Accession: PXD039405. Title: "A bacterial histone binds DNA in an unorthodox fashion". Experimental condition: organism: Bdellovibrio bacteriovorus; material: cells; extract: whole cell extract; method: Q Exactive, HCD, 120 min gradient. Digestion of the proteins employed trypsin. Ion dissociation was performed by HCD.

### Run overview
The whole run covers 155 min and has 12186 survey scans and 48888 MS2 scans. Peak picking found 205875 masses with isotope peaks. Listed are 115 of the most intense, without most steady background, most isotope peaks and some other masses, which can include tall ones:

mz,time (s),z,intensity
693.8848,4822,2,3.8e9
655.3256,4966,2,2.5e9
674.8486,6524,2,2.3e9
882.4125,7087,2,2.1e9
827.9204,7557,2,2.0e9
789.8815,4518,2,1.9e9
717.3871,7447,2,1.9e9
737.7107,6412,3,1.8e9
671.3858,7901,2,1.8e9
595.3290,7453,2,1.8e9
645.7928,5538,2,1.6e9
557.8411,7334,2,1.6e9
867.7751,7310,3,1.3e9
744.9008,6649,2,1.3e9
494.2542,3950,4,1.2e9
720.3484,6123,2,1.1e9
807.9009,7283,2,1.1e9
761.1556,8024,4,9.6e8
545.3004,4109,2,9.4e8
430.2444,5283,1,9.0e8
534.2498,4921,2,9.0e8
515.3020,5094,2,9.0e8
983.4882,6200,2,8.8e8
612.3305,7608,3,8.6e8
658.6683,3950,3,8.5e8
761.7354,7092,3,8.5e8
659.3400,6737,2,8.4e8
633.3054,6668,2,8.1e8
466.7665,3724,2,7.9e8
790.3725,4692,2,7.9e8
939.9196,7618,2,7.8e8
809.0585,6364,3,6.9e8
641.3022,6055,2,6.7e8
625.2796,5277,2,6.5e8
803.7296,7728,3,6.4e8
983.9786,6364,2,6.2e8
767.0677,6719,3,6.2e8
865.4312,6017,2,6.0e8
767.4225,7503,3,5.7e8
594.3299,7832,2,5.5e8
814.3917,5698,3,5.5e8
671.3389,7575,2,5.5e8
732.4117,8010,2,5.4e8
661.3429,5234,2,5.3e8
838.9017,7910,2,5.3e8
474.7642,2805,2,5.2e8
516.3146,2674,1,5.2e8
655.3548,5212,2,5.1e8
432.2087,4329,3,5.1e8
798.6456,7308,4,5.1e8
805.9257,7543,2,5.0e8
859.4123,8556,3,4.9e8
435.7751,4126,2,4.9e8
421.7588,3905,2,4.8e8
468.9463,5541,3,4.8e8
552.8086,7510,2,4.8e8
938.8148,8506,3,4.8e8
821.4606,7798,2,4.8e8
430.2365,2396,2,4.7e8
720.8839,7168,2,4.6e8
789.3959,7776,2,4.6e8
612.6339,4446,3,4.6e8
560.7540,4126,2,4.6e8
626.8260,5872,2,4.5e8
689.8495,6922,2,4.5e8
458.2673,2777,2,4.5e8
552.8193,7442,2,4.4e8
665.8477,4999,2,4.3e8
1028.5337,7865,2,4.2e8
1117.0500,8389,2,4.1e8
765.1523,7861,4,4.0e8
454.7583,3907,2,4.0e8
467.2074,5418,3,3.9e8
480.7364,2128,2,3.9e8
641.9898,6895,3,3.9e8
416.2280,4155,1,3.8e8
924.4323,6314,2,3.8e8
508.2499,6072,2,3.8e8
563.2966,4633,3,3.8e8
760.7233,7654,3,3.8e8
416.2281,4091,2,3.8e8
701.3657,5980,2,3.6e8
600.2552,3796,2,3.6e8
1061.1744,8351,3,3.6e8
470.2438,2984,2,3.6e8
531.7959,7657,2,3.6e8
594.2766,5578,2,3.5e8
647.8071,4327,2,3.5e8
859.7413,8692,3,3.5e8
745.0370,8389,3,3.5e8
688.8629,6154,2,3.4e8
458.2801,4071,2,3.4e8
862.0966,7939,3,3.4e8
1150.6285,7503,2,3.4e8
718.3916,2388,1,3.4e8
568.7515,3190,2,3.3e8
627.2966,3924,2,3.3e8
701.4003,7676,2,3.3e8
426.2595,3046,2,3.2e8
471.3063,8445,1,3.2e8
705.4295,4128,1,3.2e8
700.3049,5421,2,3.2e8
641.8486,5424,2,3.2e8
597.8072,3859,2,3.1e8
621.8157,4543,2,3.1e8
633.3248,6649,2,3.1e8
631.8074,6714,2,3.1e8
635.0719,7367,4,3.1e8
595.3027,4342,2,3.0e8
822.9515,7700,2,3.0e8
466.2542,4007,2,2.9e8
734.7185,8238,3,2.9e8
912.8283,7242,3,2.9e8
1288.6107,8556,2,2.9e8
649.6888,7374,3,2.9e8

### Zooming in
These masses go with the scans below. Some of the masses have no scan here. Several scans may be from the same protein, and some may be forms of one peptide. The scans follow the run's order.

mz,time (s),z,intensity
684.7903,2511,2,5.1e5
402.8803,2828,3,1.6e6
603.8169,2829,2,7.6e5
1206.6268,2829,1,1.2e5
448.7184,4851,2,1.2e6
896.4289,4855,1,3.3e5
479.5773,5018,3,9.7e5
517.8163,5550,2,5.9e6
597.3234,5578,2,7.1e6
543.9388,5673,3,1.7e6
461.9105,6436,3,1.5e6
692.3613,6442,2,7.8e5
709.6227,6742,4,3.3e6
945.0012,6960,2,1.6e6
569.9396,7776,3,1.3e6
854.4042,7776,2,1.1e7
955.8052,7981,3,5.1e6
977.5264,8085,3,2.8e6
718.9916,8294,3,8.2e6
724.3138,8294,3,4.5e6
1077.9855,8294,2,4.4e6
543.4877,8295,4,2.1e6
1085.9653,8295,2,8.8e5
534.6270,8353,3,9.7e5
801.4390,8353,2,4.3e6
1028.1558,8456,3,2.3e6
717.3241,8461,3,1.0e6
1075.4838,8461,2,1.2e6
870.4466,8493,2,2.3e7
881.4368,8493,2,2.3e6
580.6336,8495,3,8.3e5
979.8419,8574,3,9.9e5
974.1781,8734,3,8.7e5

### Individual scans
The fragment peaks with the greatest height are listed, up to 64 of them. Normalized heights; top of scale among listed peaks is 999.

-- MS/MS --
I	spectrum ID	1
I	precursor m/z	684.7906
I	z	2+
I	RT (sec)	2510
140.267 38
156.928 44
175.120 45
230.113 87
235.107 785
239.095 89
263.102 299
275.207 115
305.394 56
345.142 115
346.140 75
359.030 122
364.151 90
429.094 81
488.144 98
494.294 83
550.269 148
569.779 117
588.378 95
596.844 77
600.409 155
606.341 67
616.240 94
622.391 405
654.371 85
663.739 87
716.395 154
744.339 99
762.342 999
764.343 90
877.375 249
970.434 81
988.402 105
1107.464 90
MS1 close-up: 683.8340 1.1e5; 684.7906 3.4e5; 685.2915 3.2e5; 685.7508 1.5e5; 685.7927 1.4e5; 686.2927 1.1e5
Leading candidate: DFTQDPDC[Carbamidomethyl]DKK
Certainty: confident
Peak annotations: 230.11 [TQ internal], 235.11 [a2], 263.10 [b2], 275.21 [y2], 345.14 [TQD internal], 346.14 [b3-H2O], 364.15 [b3], 488.14 [DPDC[Carbamidomethyl] internal], 550.27 [y4], 616.24 [PDC[Carbamidomethyl]DK internal], 744.34 [y6-H2O], 762.34 [y6], 877.38 [y7], 988.40 [y8-NH3]

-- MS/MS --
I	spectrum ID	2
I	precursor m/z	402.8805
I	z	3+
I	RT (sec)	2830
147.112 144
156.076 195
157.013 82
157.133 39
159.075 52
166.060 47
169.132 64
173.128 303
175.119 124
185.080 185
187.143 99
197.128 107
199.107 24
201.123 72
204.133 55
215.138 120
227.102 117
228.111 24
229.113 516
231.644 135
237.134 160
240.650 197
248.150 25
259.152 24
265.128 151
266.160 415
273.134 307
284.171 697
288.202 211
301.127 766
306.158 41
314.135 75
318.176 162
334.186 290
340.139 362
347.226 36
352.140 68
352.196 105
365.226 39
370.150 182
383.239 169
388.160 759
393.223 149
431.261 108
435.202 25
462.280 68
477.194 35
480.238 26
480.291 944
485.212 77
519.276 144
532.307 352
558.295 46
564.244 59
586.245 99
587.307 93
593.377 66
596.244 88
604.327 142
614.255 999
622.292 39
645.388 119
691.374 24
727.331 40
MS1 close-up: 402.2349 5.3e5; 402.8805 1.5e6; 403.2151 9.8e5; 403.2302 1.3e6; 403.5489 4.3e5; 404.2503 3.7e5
Leading candidate: HYSPEIPVHK
Certainty: confident
Peak annotations: 147.11 [y1], 169.13 [PV-CO internal], 197.13 [PV internal], 199.11 [PE-CO internal], 227.10 [PE internal], 237.13 [VH internal], 240.65 [y4++], 266.16 [y2-H2O], 273.13 [a2], 284.17 [y2], 301.13 [b2], 314.14 [SPE internal], 334.19 [PVH internal], 365.23 [y3-H2O], 370.15 [b3-H2O], 383.24 [y3], 388.16 [b3], 462.28 [y4-H2O], 477.19 [YSPE internal], 480.29 [y4], 485.21 [b4], 593.38 [y5], 596.24 [b5-H2O], 614.26 [b5]
Likely interfering peptide: GTITINGK, charge 2, m/z 402.23; its peaks: 159.08 [b2], 204.13 [y2], 318.18 [y3], 431.26 [y4], 532.31 [y5], 645.39 [y6]

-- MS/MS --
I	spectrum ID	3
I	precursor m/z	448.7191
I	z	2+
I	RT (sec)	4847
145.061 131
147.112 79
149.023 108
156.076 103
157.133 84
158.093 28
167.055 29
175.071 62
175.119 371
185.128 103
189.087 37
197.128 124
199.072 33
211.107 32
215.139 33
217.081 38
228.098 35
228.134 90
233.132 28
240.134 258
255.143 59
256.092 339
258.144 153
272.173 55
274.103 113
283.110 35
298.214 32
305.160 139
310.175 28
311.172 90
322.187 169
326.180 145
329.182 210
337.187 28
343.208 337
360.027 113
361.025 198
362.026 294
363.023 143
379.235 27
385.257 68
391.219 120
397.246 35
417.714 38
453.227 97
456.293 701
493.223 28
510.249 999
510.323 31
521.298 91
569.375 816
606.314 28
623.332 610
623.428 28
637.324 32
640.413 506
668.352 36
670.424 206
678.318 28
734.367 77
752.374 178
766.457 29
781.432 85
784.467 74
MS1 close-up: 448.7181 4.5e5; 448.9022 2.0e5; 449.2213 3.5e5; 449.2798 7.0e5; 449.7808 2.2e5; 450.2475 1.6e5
Leading candidate: GSELGMFR
Certainty: confident
Peak annotations: 145.06 [b2], 158.09 [y1-NH3], 175.12 [y1], 256.09 [b3-H2O], 274.10 [b3], 305.16 [y2-NH3], 322.19 [y2], 453.23 [y3], 493.22 [y4-NH3], 510.25 [y4], 623.33 [y5], 734.37 [y6-H2O], 752.37 [y6]
Likely interfering peptide: LNTLALPR, charge 2, m/z 449.28; its peaks: 228.13 [b2], 272.17 [y2], 329.18 [b3], 385.26 [y3], 456.29 [y4], 569.38 [y5], 670.42 [y6], 784.47 [y7]

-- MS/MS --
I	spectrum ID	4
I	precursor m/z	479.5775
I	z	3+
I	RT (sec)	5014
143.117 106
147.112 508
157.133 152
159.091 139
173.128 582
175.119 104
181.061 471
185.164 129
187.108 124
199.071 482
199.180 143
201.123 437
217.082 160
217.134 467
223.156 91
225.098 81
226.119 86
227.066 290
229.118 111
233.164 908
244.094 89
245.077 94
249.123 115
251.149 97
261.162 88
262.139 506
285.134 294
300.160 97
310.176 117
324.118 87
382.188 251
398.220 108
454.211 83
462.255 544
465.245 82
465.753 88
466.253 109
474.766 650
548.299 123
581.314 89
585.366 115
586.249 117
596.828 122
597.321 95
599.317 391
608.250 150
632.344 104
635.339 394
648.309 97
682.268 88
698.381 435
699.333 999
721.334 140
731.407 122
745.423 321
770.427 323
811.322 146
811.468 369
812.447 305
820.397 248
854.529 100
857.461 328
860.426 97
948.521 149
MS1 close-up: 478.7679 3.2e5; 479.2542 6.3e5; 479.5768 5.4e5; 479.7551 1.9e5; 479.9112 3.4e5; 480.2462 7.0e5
Leading candidate: EDPFHIVHSIDK
Certainty: likely
Runners-up: EDPFHLVHSIDK (unlikely)
Leucine and isoleucine cannot be told apart here.
Peak annotations for the leading candidate: 147.11 [y1], 217.08 [a2], 227.07 [b2-H2O], 245.08 [b2], 262.14 [y2], 300.16 [y5++], 324.12 [b3-H2O], 382.19 [PFH internal], 398.22 [y10+++], 462.26 [y4], 466.25 [y8-NH3++], 474.77 [y8++], 548.30 [y9++], 596.83 [y10++], 599.32 [y5], 608.25 [b5-H2O], 698.38 [y6], 721.33 [b6-H2O], 811.47 [y7], 820.40 [b7-H2O], 948.52 [y8]

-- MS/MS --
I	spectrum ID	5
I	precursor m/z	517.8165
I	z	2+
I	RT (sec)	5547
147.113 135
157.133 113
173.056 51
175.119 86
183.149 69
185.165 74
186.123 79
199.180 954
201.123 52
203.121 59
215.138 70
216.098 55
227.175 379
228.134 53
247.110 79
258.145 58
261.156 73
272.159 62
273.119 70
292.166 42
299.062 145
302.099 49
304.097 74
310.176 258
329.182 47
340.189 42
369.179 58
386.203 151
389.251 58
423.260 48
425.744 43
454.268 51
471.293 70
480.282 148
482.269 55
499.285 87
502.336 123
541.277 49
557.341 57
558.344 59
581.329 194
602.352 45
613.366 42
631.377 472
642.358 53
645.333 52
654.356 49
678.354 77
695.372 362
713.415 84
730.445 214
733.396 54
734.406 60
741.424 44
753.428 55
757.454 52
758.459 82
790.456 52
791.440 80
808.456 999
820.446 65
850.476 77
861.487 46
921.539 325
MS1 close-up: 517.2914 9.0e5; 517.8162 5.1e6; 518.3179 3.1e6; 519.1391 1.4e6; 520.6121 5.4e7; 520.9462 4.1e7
Leading candidate: ILLNTGLYK
Certainty: likely
Runners-up: ILINTGLYK (unlikely)
Leucine and isoleucine cannot be told apart here.
Peak annotations for the leading candidate: 147.11 [y1], 199.18 [a2], 216.10 [NT internal], 227.18 [b2], 228.13 [LN internal], 272.16 [TGL internal], 273.12 [NTG internal], 292.17 [y2-H2O], 310.18 [y2], 329.18 [LNT internal], 386.20 [LNTG internal], 423.26 [y3], 480.28 [y4], 581.33 [y5], 695.37 [y6], 808.46 [y7], 921.54 [y8]

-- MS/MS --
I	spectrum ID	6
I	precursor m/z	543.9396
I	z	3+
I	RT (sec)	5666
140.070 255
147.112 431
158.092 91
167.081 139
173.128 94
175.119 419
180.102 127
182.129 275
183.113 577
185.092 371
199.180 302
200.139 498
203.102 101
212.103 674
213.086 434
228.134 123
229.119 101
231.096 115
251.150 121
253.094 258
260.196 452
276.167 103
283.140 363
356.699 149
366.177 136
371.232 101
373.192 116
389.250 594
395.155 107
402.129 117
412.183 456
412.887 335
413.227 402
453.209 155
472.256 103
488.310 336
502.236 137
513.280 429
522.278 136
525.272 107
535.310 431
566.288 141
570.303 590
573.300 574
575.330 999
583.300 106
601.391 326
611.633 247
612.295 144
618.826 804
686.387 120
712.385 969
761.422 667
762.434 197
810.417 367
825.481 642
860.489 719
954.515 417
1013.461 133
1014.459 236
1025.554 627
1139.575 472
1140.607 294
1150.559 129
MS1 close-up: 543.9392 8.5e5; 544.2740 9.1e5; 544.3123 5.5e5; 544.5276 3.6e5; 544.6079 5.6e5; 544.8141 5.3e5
Leading candidate: ETYPNAEIHWITR
Certainty: confident
Peak annotations: 158.09 [y1-NH3], 175.12 [y1], 203.10 [a2], 213.09 [b2-H2O], 231.10 [b2], 276.17 [y2], 283.14 [PNA internal], 356.70 [y5++], 389.25 [y3], 412.18 [PNAE internal], 412.89 [y10+++], 513.28 [y8++], 570.30 [y9++], 575.33 [y4], 618.83 [y10++], 712.39 [y5], 825.48 [y6], 954.52 [y7], 1025.55 [y8]

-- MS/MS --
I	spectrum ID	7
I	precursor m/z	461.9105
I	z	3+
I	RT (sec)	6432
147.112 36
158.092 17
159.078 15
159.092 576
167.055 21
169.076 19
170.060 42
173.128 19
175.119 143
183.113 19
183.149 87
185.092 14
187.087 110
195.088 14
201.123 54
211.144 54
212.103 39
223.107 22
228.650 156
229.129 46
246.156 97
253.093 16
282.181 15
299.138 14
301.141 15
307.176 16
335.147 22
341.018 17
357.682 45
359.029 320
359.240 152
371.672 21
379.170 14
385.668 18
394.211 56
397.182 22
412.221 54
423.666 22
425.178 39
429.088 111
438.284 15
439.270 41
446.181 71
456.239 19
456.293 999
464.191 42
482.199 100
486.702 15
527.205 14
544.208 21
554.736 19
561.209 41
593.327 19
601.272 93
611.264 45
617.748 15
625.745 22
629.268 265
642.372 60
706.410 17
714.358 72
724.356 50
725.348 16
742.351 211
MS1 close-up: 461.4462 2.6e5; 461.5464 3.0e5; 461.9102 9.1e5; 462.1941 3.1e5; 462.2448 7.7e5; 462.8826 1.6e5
Leading candidate: ATDHGFLWPIAR
Certainty: confident
Peak annotations: 158.09 [y1-NH3], 159.09 [imm(W)], 175.12 [y1], 183.15 [PI-CO internal], 195.09 [HG internal], 211.14 [PI internal], 228.65 [y4++], 229.13 [y2-NH3], 246.16 [y2], 253.09 [DH internal], 282.18 [PIA internal], 359.24 [y3], 397.18 [a4], 425.18 [b4], 438.28 [y4-H2O], 439.27 [y4-NH3], 456.24 [precursor-NH3+++], 456.29 [y4], 464.19 [b5-H2O], 482.20 [b5], 601.27 [a6], 629.27 [b6], 642.37 [y5], 714.36 [a7], 742.35 [b7]

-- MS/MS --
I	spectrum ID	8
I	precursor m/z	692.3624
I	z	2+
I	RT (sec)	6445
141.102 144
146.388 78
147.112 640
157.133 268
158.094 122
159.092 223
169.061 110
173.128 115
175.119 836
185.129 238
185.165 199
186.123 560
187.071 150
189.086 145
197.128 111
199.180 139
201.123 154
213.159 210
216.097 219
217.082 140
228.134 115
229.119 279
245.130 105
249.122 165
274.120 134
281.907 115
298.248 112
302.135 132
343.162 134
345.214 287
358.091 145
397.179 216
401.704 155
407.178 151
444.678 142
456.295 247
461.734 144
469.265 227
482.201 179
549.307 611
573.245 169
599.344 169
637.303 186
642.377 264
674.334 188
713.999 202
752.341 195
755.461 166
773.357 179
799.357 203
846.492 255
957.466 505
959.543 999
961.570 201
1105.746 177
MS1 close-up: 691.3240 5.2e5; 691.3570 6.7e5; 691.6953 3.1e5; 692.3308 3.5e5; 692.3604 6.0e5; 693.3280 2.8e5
Same neutral mass as scan 7, at another charge and at about the same time. Recurring here: that scan's b5, y1, y4 and y5.
Leading candidate: ATDHGFLWPIAR
Certainty: confident
Peak annotations: 158.09 [y1-NH3], 159.09 [imm(W)], 175.12 [y1], 456.30 [y4], 482.20 [b5], 642.38 [y5], 755.46 [y6], 959.54 [y8]

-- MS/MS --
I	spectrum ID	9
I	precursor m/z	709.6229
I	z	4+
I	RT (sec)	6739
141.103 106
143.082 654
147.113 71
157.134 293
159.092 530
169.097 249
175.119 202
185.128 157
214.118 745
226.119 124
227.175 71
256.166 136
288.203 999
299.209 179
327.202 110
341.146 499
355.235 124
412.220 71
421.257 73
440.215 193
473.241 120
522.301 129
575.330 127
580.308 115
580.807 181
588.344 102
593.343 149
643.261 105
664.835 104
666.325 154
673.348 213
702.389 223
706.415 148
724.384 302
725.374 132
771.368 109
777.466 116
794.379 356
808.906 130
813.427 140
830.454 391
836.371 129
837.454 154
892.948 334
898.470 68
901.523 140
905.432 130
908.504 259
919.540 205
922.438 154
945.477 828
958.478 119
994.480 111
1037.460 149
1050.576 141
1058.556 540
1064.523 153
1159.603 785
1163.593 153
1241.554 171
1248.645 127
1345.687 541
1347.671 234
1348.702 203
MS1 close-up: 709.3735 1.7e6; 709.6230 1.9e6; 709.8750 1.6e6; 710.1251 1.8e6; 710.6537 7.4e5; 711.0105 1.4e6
Leading candidate: unidentified
Several fragments fit a peptide of similar m/z: TDEESVVQGFDQGANDYVR, charge 3, m/z 710.32; its peaks: 175.12 [y1], 666.33 [y5], 794.38 [y7], 922.44 [y8], 1037.46 [y9], 1241.55 [y11]

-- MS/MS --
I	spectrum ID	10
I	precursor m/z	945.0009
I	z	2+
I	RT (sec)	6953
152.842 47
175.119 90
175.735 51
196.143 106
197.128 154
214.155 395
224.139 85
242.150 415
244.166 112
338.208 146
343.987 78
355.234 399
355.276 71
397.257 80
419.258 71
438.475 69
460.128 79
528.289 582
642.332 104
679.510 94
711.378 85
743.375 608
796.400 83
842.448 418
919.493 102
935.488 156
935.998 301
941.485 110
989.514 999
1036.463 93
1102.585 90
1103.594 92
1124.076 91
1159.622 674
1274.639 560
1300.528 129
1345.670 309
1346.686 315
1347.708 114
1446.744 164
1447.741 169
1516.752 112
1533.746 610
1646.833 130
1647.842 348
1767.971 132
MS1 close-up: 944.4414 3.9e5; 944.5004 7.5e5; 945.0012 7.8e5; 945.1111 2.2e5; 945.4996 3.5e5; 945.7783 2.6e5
Leading candidate: QLLSTADGIFVTNPQQR via the M+1 peak
Certainty: confident
Peak annotations: 175.12 [y1], 214.16 [a2], 224.14 [b2-H2O], 242.15 [b2], 338.21 [b3-NH3], 355.23 [b3], 528.29 [y4], 642.33 [y5], 711.38 [b7-H2O], 743.38 [y6], 842.45 [y7], 935.49 [precursor-H2O++], 936.00 [precursor-NH3++], 989.51 [y8], 1102.59 [y9], 1103.59 [y9 M+1], 1159.62 [y10], 1274.64 [y11], 1345.67 [y12], 1446.74 [y13], 1447.74 [y13 M+1], 1516.75 [y14-NH3], 1533.75 [y14], 1646.83 [y15], 1647.84 [y15 M+1]

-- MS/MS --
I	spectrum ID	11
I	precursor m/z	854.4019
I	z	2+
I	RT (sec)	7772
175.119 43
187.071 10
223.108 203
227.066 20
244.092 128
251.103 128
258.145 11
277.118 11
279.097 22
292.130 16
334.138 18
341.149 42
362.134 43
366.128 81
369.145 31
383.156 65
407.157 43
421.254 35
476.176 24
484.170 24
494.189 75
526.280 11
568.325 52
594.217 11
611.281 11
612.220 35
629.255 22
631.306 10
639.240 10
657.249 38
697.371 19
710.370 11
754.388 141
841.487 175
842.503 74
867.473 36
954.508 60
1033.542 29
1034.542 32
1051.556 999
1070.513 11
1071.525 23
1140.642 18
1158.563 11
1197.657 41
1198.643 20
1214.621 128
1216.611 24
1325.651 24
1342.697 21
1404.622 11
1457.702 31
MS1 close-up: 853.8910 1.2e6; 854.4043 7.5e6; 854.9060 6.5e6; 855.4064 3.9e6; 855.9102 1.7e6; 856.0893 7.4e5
Leading candidate: SYDQYPSIGEFFVR
Certainty: confident
Peak annotations: 175.12 [y1], 187.07 [GE internal], 223.11 [a2], 244.09 [DQ internal], 251.10 [b2], 258.15 [SIG internal], 277.12 [EF internal], 279.10 [YD internal], 292.13 [QY internal], 334.14 [GEF internal], 366.13 [b3], 407.16 [YDQ internal], 421.25 [y3], 476.18 [b4-H2O], 494.19 [b4], 526.28 [y9++], 568.33 [y4], 629.26 [a5], 631.31 [PSIGEF internal], 639.24 [b5-H2O], 657.25 [b5], 697.37 [y5], 754.39 [y6], 867.47 [y7], 954.51 [y8], 1033.54 [y9-H2O], 1034.54 [y9-NH3], 1051.56 [y9], 1214.62 [y10], 1325.65 [y11-NH3], 1457.70 [y12]

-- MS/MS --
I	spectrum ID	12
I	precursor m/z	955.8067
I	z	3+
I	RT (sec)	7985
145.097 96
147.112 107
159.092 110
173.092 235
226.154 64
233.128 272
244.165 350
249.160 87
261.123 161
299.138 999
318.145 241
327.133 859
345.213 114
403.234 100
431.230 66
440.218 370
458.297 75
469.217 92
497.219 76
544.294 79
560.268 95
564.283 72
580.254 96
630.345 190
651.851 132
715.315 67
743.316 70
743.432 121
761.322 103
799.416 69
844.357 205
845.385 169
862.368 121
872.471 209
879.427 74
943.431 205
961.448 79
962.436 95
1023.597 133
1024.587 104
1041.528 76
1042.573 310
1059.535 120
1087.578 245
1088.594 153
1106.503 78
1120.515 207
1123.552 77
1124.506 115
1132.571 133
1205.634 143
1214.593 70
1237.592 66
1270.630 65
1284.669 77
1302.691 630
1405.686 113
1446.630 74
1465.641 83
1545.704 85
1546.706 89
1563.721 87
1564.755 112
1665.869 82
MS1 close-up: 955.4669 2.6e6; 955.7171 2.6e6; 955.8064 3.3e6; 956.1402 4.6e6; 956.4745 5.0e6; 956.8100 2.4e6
Leading candidate: YYLYPDFHTYTVPYGIELGDLTPK
Certainty: confident
Peak annotations: 147.11 [y1], 226.15 [y2-H2O], 233.13 [YP-CO internal], 244.17 [y2], 261.12 [YP internal], 299.14 [a2], 318.15 [PYG internal], 327.13 [b2], 345.21 [y3], 431.23 [PYGI internal], 440.22 [b3], 458.30 [y4], 560.27 [PYGIE internal], 630.35 [y6], 651.85 [y12++], 743.43 [y7], 761.32 [PDFHTY internal], 872.47 [y8], 962.44 [b7], 1042.57 [y10], 1123.55 [y20-NH3++], 1205.63 [y11], 1302.69 [y12], 1446.63 [b11-H2O], 1545.70 [b12-H2O], 1546.71 [b12-H2O M+1], 1563.72 [b12], 1665.87 [y15]

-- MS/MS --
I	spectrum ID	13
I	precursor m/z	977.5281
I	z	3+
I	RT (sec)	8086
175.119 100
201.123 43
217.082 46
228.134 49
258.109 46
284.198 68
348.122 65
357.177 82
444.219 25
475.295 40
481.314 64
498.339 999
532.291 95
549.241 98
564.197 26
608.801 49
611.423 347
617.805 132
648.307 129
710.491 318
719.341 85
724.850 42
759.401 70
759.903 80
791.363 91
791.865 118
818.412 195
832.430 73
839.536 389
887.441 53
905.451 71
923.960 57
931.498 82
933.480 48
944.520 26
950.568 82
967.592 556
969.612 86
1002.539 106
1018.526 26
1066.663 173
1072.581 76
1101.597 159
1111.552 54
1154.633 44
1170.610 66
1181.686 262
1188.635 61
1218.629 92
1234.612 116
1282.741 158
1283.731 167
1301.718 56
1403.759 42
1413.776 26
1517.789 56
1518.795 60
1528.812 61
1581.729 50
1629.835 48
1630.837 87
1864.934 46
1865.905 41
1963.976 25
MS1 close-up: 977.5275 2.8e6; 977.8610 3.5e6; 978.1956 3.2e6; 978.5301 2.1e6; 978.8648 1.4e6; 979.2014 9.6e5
Leading candidate: LGIPENAHVAVSITDMTDVQEVIPLLR
Certainty: confident
Peak annotations: 175.12 [y1], 201.12 [SI internal], 217.08 [TD internal], 228.13 [VQ internal], 258.11 [QE internal], 284.20 [b3], 348.12 [TDM internal], 357.18 [VQE internal], 475.30 [y8-H2O++], 481.31 [y4-NH3], 498.34 [y4], 549.24 [PENAH internal], 611.42 [y5], 648.31 [PENAHV internal], 710.49 [y6], 759.40 [b15++], 759.90 [b15++ M+1], 832.43 [b8], 839.54 [y7], 923.96 [b18-H2O++], 931.50 [b9], 950.57 [y8-NH3], 967.59 [y8], 1002.54 [b10], 1066.66 [y9], 1101.60 [b11], 1181.69 [y10], 1188.64 [b12], 1282.74 [y11], 1301.72 [b13], 1413.78 [y12], 1517.79 [b15], 1518.80 [b15 M+1], 1528.81 [y13], 1629.84 [y14], 1630.84 [b16-H2O], 1963.98 [b19]

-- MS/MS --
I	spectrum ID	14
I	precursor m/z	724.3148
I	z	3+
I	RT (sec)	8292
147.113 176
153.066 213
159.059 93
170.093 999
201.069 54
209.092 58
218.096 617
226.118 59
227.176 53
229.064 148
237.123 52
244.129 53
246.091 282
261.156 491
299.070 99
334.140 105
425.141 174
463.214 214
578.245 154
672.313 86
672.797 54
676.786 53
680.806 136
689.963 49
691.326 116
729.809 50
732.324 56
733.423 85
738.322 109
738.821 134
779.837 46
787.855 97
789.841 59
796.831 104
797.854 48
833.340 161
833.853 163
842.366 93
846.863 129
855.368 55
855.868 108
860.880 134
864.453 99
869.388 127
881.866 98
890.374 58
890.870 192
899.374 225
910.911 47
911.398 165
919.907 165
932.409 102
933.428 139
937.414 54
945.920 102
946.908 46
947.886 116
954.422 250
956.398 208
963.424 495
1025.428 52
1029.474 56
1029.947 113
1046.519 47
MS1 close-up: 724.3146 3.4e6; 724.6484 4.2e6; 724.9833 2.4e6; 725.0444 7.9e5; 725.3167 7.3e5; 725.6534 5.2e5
Leading candidate: NMSTYVDYIINQIDSDNK, carrying a calcium ion in place of two protons (+37.947 Da) at an undetermined site
Certainty: probable
Peak annotations: 147.11 [y1], 218.10 [a2], 227.18 [II internal], 229.06 [b2-NH3], 244.13 [y2-NH3], 246.09 [b2], 261.16 [y2], 463.21 [y4], 578.25 [y5], 691.33 [y6], 729.81 [y12-NH3++], 738.32 [y12++], 738.82 [y12++ M+1], 787.86 [y13++], 860.88 [y14-NH3++], 869.39 [y14++], 910.91 [y15-H2O++], 911.40 [y15-NH3++], 919.91 [y15++], 933.43 [y8], 954.42 [y16-H2O++], 963.42 [y16++], 1029.47 [y9-NH3], 1046.52 [y9]

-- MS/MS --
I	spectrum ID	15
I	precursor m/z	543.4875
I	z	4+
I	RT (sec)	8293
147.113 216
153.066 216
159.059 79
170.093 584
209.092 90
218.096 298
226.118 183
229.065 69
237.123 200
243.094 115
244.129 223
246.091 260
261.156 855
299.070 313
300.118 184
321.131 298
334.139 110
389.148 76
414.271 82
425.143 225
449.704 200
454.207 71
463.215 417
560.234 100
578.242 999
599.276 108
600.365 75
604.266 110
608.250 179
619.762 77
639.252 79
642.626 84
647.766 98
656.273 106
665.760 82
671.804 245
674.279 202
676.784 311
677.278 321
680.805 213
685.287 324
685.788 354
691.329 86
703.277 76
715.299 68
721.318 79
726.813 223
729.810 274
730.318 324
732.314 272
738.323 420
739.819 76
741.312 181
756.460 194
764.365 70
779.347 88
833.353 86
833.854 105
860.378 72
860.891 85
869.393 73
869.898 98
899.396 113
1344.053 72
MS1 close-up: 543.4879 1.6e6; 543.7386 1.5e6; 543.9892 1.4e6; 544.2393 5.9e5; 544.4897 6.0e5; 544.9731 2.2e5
Same neutral mass and time as scan 14, whose b2, y2, y4, y5, y6, y12++ and y14++ recur. So this is probably the same peptide, though this scan can't settle it alone.
Leading candidate: unidentified

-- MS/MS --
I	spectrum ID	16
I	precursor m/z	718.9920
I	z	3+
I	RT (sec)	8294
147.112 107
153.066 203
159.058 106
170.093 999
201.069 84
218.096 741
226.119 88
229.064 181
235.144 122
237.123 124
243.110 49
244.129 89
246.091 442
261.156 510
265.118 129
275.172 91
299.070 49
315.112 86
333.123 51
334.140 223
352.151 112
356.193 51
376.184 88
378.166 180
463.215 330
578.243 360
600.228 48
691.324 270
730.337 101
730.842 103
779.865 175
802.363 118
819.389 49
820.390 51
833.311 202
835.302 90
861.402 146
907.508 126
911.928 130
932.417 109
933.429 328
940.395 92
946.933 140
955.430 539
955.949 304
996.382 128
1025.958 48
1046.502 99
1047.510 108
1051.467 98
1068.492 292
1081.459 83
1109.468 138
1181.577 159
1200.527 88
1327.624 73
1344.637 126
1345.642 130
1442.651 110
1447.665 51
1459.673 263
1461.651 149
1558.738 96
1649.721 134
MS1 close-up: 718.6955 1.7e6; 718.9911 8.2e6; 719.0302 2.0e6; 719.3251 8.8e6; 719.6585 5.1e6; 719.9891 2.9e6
Against scan 14, this peptide measures about 15.97 Da lighter. The peaks in common include scan 14's b2, y1, y2, y4, y5, y6, y8 and y9. Shifted by that mass, divided by the ion's charge: that scan's y12++ to 730.34, y13++ to 779.87, y14++ to 861.40, y15++ to 911.93.
Leading candidate: NMSTYVDYIINQIDSDNK and a sodium ion in place of a proton (+21.982 Da), position not fixed by the fragments
Certainty: probable
Peak annotations: 147.11 [y1], 218.10 [a2], 229.06 [b2-NH3], 237.12 [TY-CO internal], 243.11 [NQ internal], 244.13 [y2-NH3], 246.09 [b2], 261.16 [y2], 265.12 [TY internal], 315.11 [b3-H2O], 333.12 [b3], 334.14 [STY-H2O internal], 352.15 [STY internal], 356.19 [INQ internal], 376.18 [y3], 463.22 [y4], 578.24 [y5], 691.32 [y6], 730.34 [y12++], 730.84 [y12++ M+1], 779.87 [y13++], 802.36 [y7-NH3], 819.39 [y7], 820.39 [y7 M+1], 833.31 [b7], 861.40 [y14++], 911.93 [y15++], 933.43 [y8], 946.93 [y16-NH3++], 996.38 [b8], 1046.50 [y9], 1047.51 [y9 M+1], 1081.46 [a9], 1109.47 [b9], 1442.65 [y12-NH3], 1459.67 [y12], 1558.74 [y13]

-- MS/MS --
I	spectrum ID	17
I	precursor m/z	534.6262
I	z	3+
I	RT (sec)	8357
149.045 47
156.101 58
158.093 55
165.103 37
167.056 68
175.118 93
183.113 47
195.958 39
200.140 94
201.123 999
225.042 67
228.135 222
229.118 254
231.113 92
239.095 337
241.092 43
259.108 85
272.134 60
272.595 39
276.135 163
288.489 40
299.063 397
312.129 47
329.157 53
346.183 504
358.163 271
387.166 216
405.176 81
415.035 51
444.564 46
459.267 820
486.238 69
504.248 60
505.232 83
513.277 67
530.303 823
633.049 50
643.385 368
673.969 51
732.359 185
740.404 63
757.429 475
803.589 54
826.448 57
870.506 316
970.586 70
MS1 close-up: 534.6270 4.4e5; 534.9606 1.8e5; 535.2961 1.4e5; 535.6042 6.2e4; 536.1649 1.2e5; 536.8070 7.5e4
Leading candidate: DIEFQVLNLALGNR
Certainty: confident
Peak annotations: 158.09 [y1-NH3], 175.12 [y1], 200.14 [QV-CO internal], 201.12 [a2], 228.14 [QV internal], 229.12 [b2], 272.13 [y2-NH3], 276.14 [FQ internal], 329.16 [y3-NH3], 346.18 [y3], 358.16 [b3], 387.17 [EFQ-H2O internal], 405.18 [EFQ internal], 459.27 [y4], 504.25 [EFQV internal], 505.23 [b4], 513.28 [y5-NH3], 530.30 [y5], 643.39 [y6], 732.36 [b6], 740.40 [y7-NH3], 757.43 [y7], 870.51 [y8]

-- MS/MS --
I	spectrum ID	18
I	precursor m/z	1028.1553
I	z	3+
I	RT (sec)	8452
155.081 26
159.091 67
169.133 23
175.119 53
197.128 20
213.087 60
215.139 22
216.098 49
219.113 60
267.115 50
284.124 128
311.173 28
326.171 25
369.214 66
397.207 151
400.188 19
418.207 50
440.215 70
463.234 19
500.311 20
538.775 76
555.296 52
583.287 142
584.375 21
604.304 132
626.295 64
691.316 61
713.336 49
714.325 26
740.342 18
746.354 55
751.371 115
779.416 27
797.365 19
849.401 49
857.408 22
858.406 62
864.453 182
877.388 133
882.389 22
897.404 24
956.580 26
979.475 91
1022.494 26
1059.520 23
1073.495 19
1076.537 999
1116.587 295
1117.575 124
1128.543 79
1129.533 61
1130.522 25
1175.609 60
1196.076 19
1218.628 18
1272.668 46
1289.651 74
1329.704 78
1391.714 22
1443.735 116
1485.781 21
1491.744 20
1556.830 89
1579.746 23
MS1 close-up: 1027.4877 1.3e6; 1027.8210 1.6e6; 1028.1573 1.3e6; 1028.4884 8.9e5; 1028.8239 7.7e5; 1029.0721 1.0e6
Leading candidate: YMPGELWPVNEWSTTNVPDLFSVNER via the M+2 peak
Certainty: probable
Peak annotations: 155.08 [PG internal], 159.09 [imm(W)], 169.13 [PV-CO internal], 175.12 [y1], 197.13 [PV internal], 213.09 [PD internal], 216.10 [TN internal], 267.12 [a2], 284.12 [PGE internal], 311.17 [PVN internal], 326.17 [PDL internal], 397.21 [PGEL internal], 400.19 [y3-H2O], 418.21 [y3], 440.22 [PVNE internal], 538.78 [y9++], 583.29 [PGELW internal], 604.30 [y5], 626.30 [PVNEW internal], 691.32 [b6], 751.37 [y6], 849.40 [a7], 864.45 [y7], 877.39 [b7], 979.48 [y8], 1059.52 [y9-NH3], 1073.50 [b9], 1076.54 [y9], 1175.61 [y10], 1289.65 [y11], 1491.74 [y13]

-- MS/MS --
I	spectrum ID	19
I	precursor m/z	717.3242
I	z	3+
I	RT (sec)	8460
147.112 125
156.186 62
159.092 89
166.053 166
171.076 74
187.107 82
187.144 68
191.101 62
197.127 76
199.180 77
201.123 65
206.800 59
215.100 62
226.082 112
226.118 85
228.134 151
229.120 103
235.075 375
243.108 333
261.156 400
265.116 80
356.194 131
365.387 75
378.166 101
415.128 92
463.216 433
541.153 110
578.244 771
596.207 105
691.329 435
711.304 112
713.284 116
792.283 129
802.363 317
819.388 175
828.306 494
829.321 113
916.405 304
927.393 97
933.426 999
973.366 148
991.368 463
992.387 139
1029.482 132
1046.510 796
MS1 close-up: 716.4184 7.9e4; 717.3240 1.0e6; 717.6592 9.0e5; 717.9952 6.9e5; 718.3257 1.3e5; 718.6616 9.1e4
Compared with scan 16, this peptide measures about 5.00 Da lighter. Recurring here: that scan's y1, y2, y4, y5, y6, y7, y8 and y9. Shifted by that mass: scan 16's b7 to 828.31, b8 to 991.37.
Leading candidate: N[Deamidated]M[Oxidation]STYVDYIINQIDSDNK
Certainty: probable
Peak annotations: 147.11 [y1], 201.12 [ID-CO internal], 228.13 [IN internal], 229.12 [ID internal], 235.08 [a2], 243.11 [NQ internal], 261.16 [y2], 265.12 [TY internal], 356.19 [INQ internal], 378.17 [YVD internal], 463.22 [y4], 578.24 [y5], 596.21 [b5-H2O], 691.33 [y6], 713.28 [b6], 802.36 [y7-NH3], 819.39 [y7], 828.31 [b7], 916.41 [y8-NH3], 933.43 [y8], 973.37 [b8-H2O], 991.37 [b8], 1029.48 [y9-NH3], 1046.51 [y9]

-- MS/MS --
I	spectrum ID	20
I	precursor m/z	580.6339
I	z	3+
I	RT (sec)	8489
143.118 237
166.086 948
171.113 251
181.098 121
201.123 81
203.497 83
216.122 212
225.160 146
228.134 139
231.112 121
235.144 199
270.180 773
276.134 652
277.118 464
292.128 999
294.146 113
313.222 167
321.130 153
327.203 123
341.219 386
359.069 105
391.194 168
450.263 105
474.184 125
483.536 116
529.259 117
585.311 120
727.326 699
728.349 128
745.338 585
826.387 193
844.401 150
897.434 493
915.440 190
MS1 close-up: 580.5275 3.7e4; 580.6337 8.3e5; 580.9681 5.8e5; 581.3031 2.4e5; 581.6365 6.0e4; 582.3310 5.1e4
Leading candidate: LGVGSDDTVAVGIVYQF
Certainty: confident
Peak annotations: 143.12 [a2], 166.09 [y1], 171.11 [b2], 201.12 [TV internal], 228.13 [AVG internal], 270.18 [b3], 276.13 [y2-H2O], 277.12 [y2-NH3], 292.13 [YQ internal], 294.15 [y2], 327.20 [b4], 341.22 [AVGI internal], 391.19 [VYQ internal], 529.26 [b6], 727.33 [b8-H2O], 745.34 [b8], 826.39 [b9-H2O], 844.40 [b9], 897.43 [b10-H2O], 915.44 [b10]

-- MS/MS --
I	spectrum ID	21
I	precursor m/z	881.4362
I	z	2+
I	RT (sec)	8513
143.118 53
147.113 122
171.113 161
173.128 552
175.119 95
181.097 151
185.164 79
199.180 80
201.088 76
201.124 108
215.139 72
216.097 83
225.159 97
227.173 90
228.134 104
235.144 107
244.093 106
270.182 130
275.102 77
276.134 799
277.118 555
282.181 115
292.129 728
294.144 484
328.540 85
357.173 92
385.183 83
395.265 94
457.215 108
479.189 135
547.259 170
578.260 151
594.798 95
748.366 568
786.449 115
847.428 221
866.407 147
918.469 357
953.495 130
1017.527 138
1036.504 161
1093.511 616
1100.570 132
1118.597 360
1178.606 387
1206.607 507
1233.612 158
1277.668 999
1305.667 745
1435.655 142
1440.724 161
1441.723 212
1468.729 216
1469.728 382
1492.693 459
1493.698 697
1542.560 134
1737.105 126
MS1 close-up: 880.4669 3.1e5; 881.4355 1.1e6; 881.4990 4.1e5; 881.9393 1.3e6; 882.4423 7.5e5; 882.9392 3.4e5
Leading candidate: unknown

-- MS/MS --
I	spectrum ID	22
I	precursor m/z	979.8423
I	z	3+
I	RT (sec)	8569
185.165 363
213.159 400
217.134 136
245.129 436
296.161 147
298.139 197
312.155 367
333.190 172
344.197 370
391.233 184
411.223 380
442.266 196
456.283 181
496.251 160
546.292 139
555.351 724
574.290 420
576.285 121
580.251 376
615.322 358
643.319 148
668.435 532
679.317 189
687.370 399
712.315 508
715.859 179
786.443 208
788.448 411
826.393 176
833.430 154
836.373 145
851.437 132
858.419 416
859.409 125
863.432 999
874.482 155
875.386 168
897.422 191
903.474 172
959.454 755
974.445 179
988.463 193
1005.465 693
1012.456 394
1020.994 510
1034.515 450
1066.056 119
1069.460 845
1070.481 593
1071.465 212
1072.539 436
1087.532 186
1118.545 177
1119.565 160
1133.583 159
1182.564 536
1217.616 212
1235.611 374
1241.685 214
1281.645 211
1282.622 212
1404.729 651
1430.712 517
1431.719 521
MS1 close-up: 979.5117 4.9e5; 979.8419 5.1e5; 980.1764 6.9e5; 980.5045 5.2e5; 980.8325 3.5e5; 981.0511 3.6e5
Leading candidate: VILTGAIPAGELEDYIVLGDAFVNM[Oxidation]GSR via the M+1 peak
Certainty: probable
Peak annotations: 185.17 [a2], 213.16 [b2], 245.13 [y2-NH3], 555.35 [b6], 580.25 [y5], 615.32 [y6-CH4SO], 668.44 [b7], 679.32 [y6], 826.39 [y7], 833.43 [y8-CH4SO], 897.42 [y8], 1012.46 [y9], 1069.46 [y10], 1182.56 [y11], 1281.65 [y12]

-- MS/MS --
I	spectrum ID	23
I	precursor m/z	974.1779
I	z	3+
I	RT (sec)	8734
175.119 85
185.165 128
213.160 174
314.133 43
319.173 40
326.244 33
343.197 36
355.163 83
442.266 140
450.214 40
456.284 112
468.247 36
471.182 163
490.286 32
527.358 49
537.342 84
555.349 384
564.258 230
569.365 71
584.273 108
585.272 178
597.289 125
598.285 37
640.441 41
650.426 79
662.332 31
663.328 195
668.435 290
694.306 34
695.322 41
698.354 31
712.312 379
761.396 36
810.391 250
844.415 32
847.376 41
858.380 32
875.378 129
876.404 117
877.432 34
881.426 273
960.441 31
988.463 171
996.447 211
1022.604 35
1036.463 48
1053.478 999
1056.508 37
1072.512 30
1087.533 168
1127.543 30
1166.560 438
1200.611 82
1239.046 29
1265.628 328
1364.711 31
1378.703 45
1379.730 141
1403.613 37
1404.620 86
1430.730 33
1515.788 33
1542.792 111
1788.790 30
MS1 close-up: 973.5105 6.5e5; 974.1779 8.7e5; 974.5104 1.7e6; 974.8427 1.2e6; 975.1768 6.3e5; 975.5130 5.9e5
Leading candidate: VILTGAIPAGELEDYIVLGDAFVNMGSR
Certainty: confident
Peak annotations: 175.12 [y1], 185.17 [a2], 213.16 [b2], 319.17 [y3], 326.24 [b3], 343.20 [LTGA internal], 355.16 [PAGE internal], 450.21 [y4], 468.25 [PAGEL internal], 527.36 [a6], 537.34 [b6-H2O], 555.35 [b6], 564.26 [y5], 597.29 [PAGELE internal], 640.44 [a7], 650.43 [b7-H2O], 663.33 [y6], 668.44 [b7], 810.39 [y7], 881.43 [y8], 996.45 [y9], 1036.46 [y10-NH3], 1053.48 [y10], 1166.56 [y11], 1265.63 [y12], 1378.70 [y13], 1379.73 [b14], 1542.79 [b15]

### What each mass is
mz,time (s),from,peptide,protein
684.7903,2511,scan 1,DFTQDPDC[Carbamidomethyl]DKK,psd
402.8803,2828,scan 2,HYSPEIPVHK,psd
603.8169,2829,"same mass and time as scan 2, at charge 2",HYSPEIPVHK,psd
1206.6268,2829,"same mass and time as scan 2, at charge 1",HYSPEIPVHK,psd
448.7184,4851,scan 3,GSELGMFR,psd
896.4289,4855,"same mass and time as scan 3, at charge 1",GSELGMFR,psd
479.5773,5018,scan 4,EDPFHIVHSIDK (I or L uncertain),capM1
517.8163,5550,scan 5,ILLNTGLYK (I or L uncertain),capM1
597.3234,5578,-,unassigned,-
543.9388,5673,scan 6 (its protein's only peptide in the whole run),ETYPNAEIHWITR,Heptosyltransferase (Q6MKM2) (rests on one peptide)
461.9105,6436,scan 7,ATDHGFLWPIAR,capM1
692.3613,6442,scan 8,ATDHGFLWPIAR,capM1
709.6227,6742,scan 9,unassigned,-
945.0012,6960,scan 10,QLLSTADGIFVTNPQQR via the M+1 peak,capM1
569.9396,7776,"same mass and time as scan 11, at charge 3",SYDQYPSIGEFFVR,psd
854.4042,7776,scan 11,SYDQYPSIGEFFVR,psd
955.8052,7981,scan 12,YYLYPDFHTYTVPYGIELGDLTPK,capM1
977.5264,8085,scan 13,LGIPENAHVAVSITDMTDVQEVIPLLR,capM1
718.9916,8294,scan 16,NMSTYVDYIINQIDSDNK with a sodium ion in place of a proton (+21.982 Da); the site is not settled,ompF
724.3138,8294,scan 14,"NMSTYVDYIINQIDSDNK, carrying a calcium ion in place of two protons (+37.947 Da) at an undetermined site",ompF
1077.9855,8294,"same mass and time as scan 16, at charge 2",NMSTYVDYIINQIDSDNK with a sodium ion in place of a proton (+21.982 Da) (unlocalised),ompF
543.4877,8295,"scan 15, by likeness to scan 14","NMSTYVDYIINQIDSDNK and a calcium ion in place of two protons (+37.947 Da), position not fixed by the fragments",ompF
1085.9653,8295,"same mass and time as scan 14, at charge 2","NMSTYVDYIINQIDSDNK plus a calcium ion in place of two protons (+37.947 Da), site not determined",ompF
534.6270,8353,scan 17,DIEFQVLNLALGNR,capM1
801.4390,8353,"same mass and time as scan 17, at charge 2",DIEFQVLNLALGNR,capM1
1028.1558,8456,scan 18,YMPGELWPVNEWSTTNVPDLFSVNER via the M+2 peak,psd
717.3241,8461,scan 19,N[Deamidated]M[Oxidation]STYVDYIINQIDSDNK,ompF
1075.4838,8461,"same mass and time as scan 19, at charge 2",N[Deamidated]M[Oxidation]STYVDYIINQIDSDNK,ompF
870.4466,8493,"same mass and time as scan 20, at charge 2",LGVGSDDTVAVGIVYQF,ompF
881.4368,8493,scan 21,unassigned,-
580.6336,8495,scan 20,LGVGSDDTVAVGIVYQF,ompF
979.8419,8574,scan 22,VILTGAIPAGELEDYIVLGDAFVNM[Oxidation]GSR via the M+1 peak,capM1
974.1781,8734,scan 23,VILTGAIPAGELEDYIVLGDAFVNMGSR,capM1

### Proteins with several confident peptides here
- Scans 1, 2, 3, 11 and 18: 5 peptides of phosphatidylserine decarboxylase (psd, Q6MLZ2). These scans cover residues 63-76, 121-131, 163-188 and 235-252 of its 289 residues.
- Scans 4, 5, 7, 8, 10, 12, 13, 17, 22 and 23: 8 peptides of Putative glycosyltransferase (capM1, Q6MPX6). These scans cover residues 26-37, 96-107, 170-186, 192-215, 225-251, 276-317 and 409-417 of its 419 residues.
- Scans 14, 16, 19 and 20: 2 peptides of Outer membrane porin F (ompF, P02931, Escherichia coli). These scans cover residues 328-362 of its 362 residues.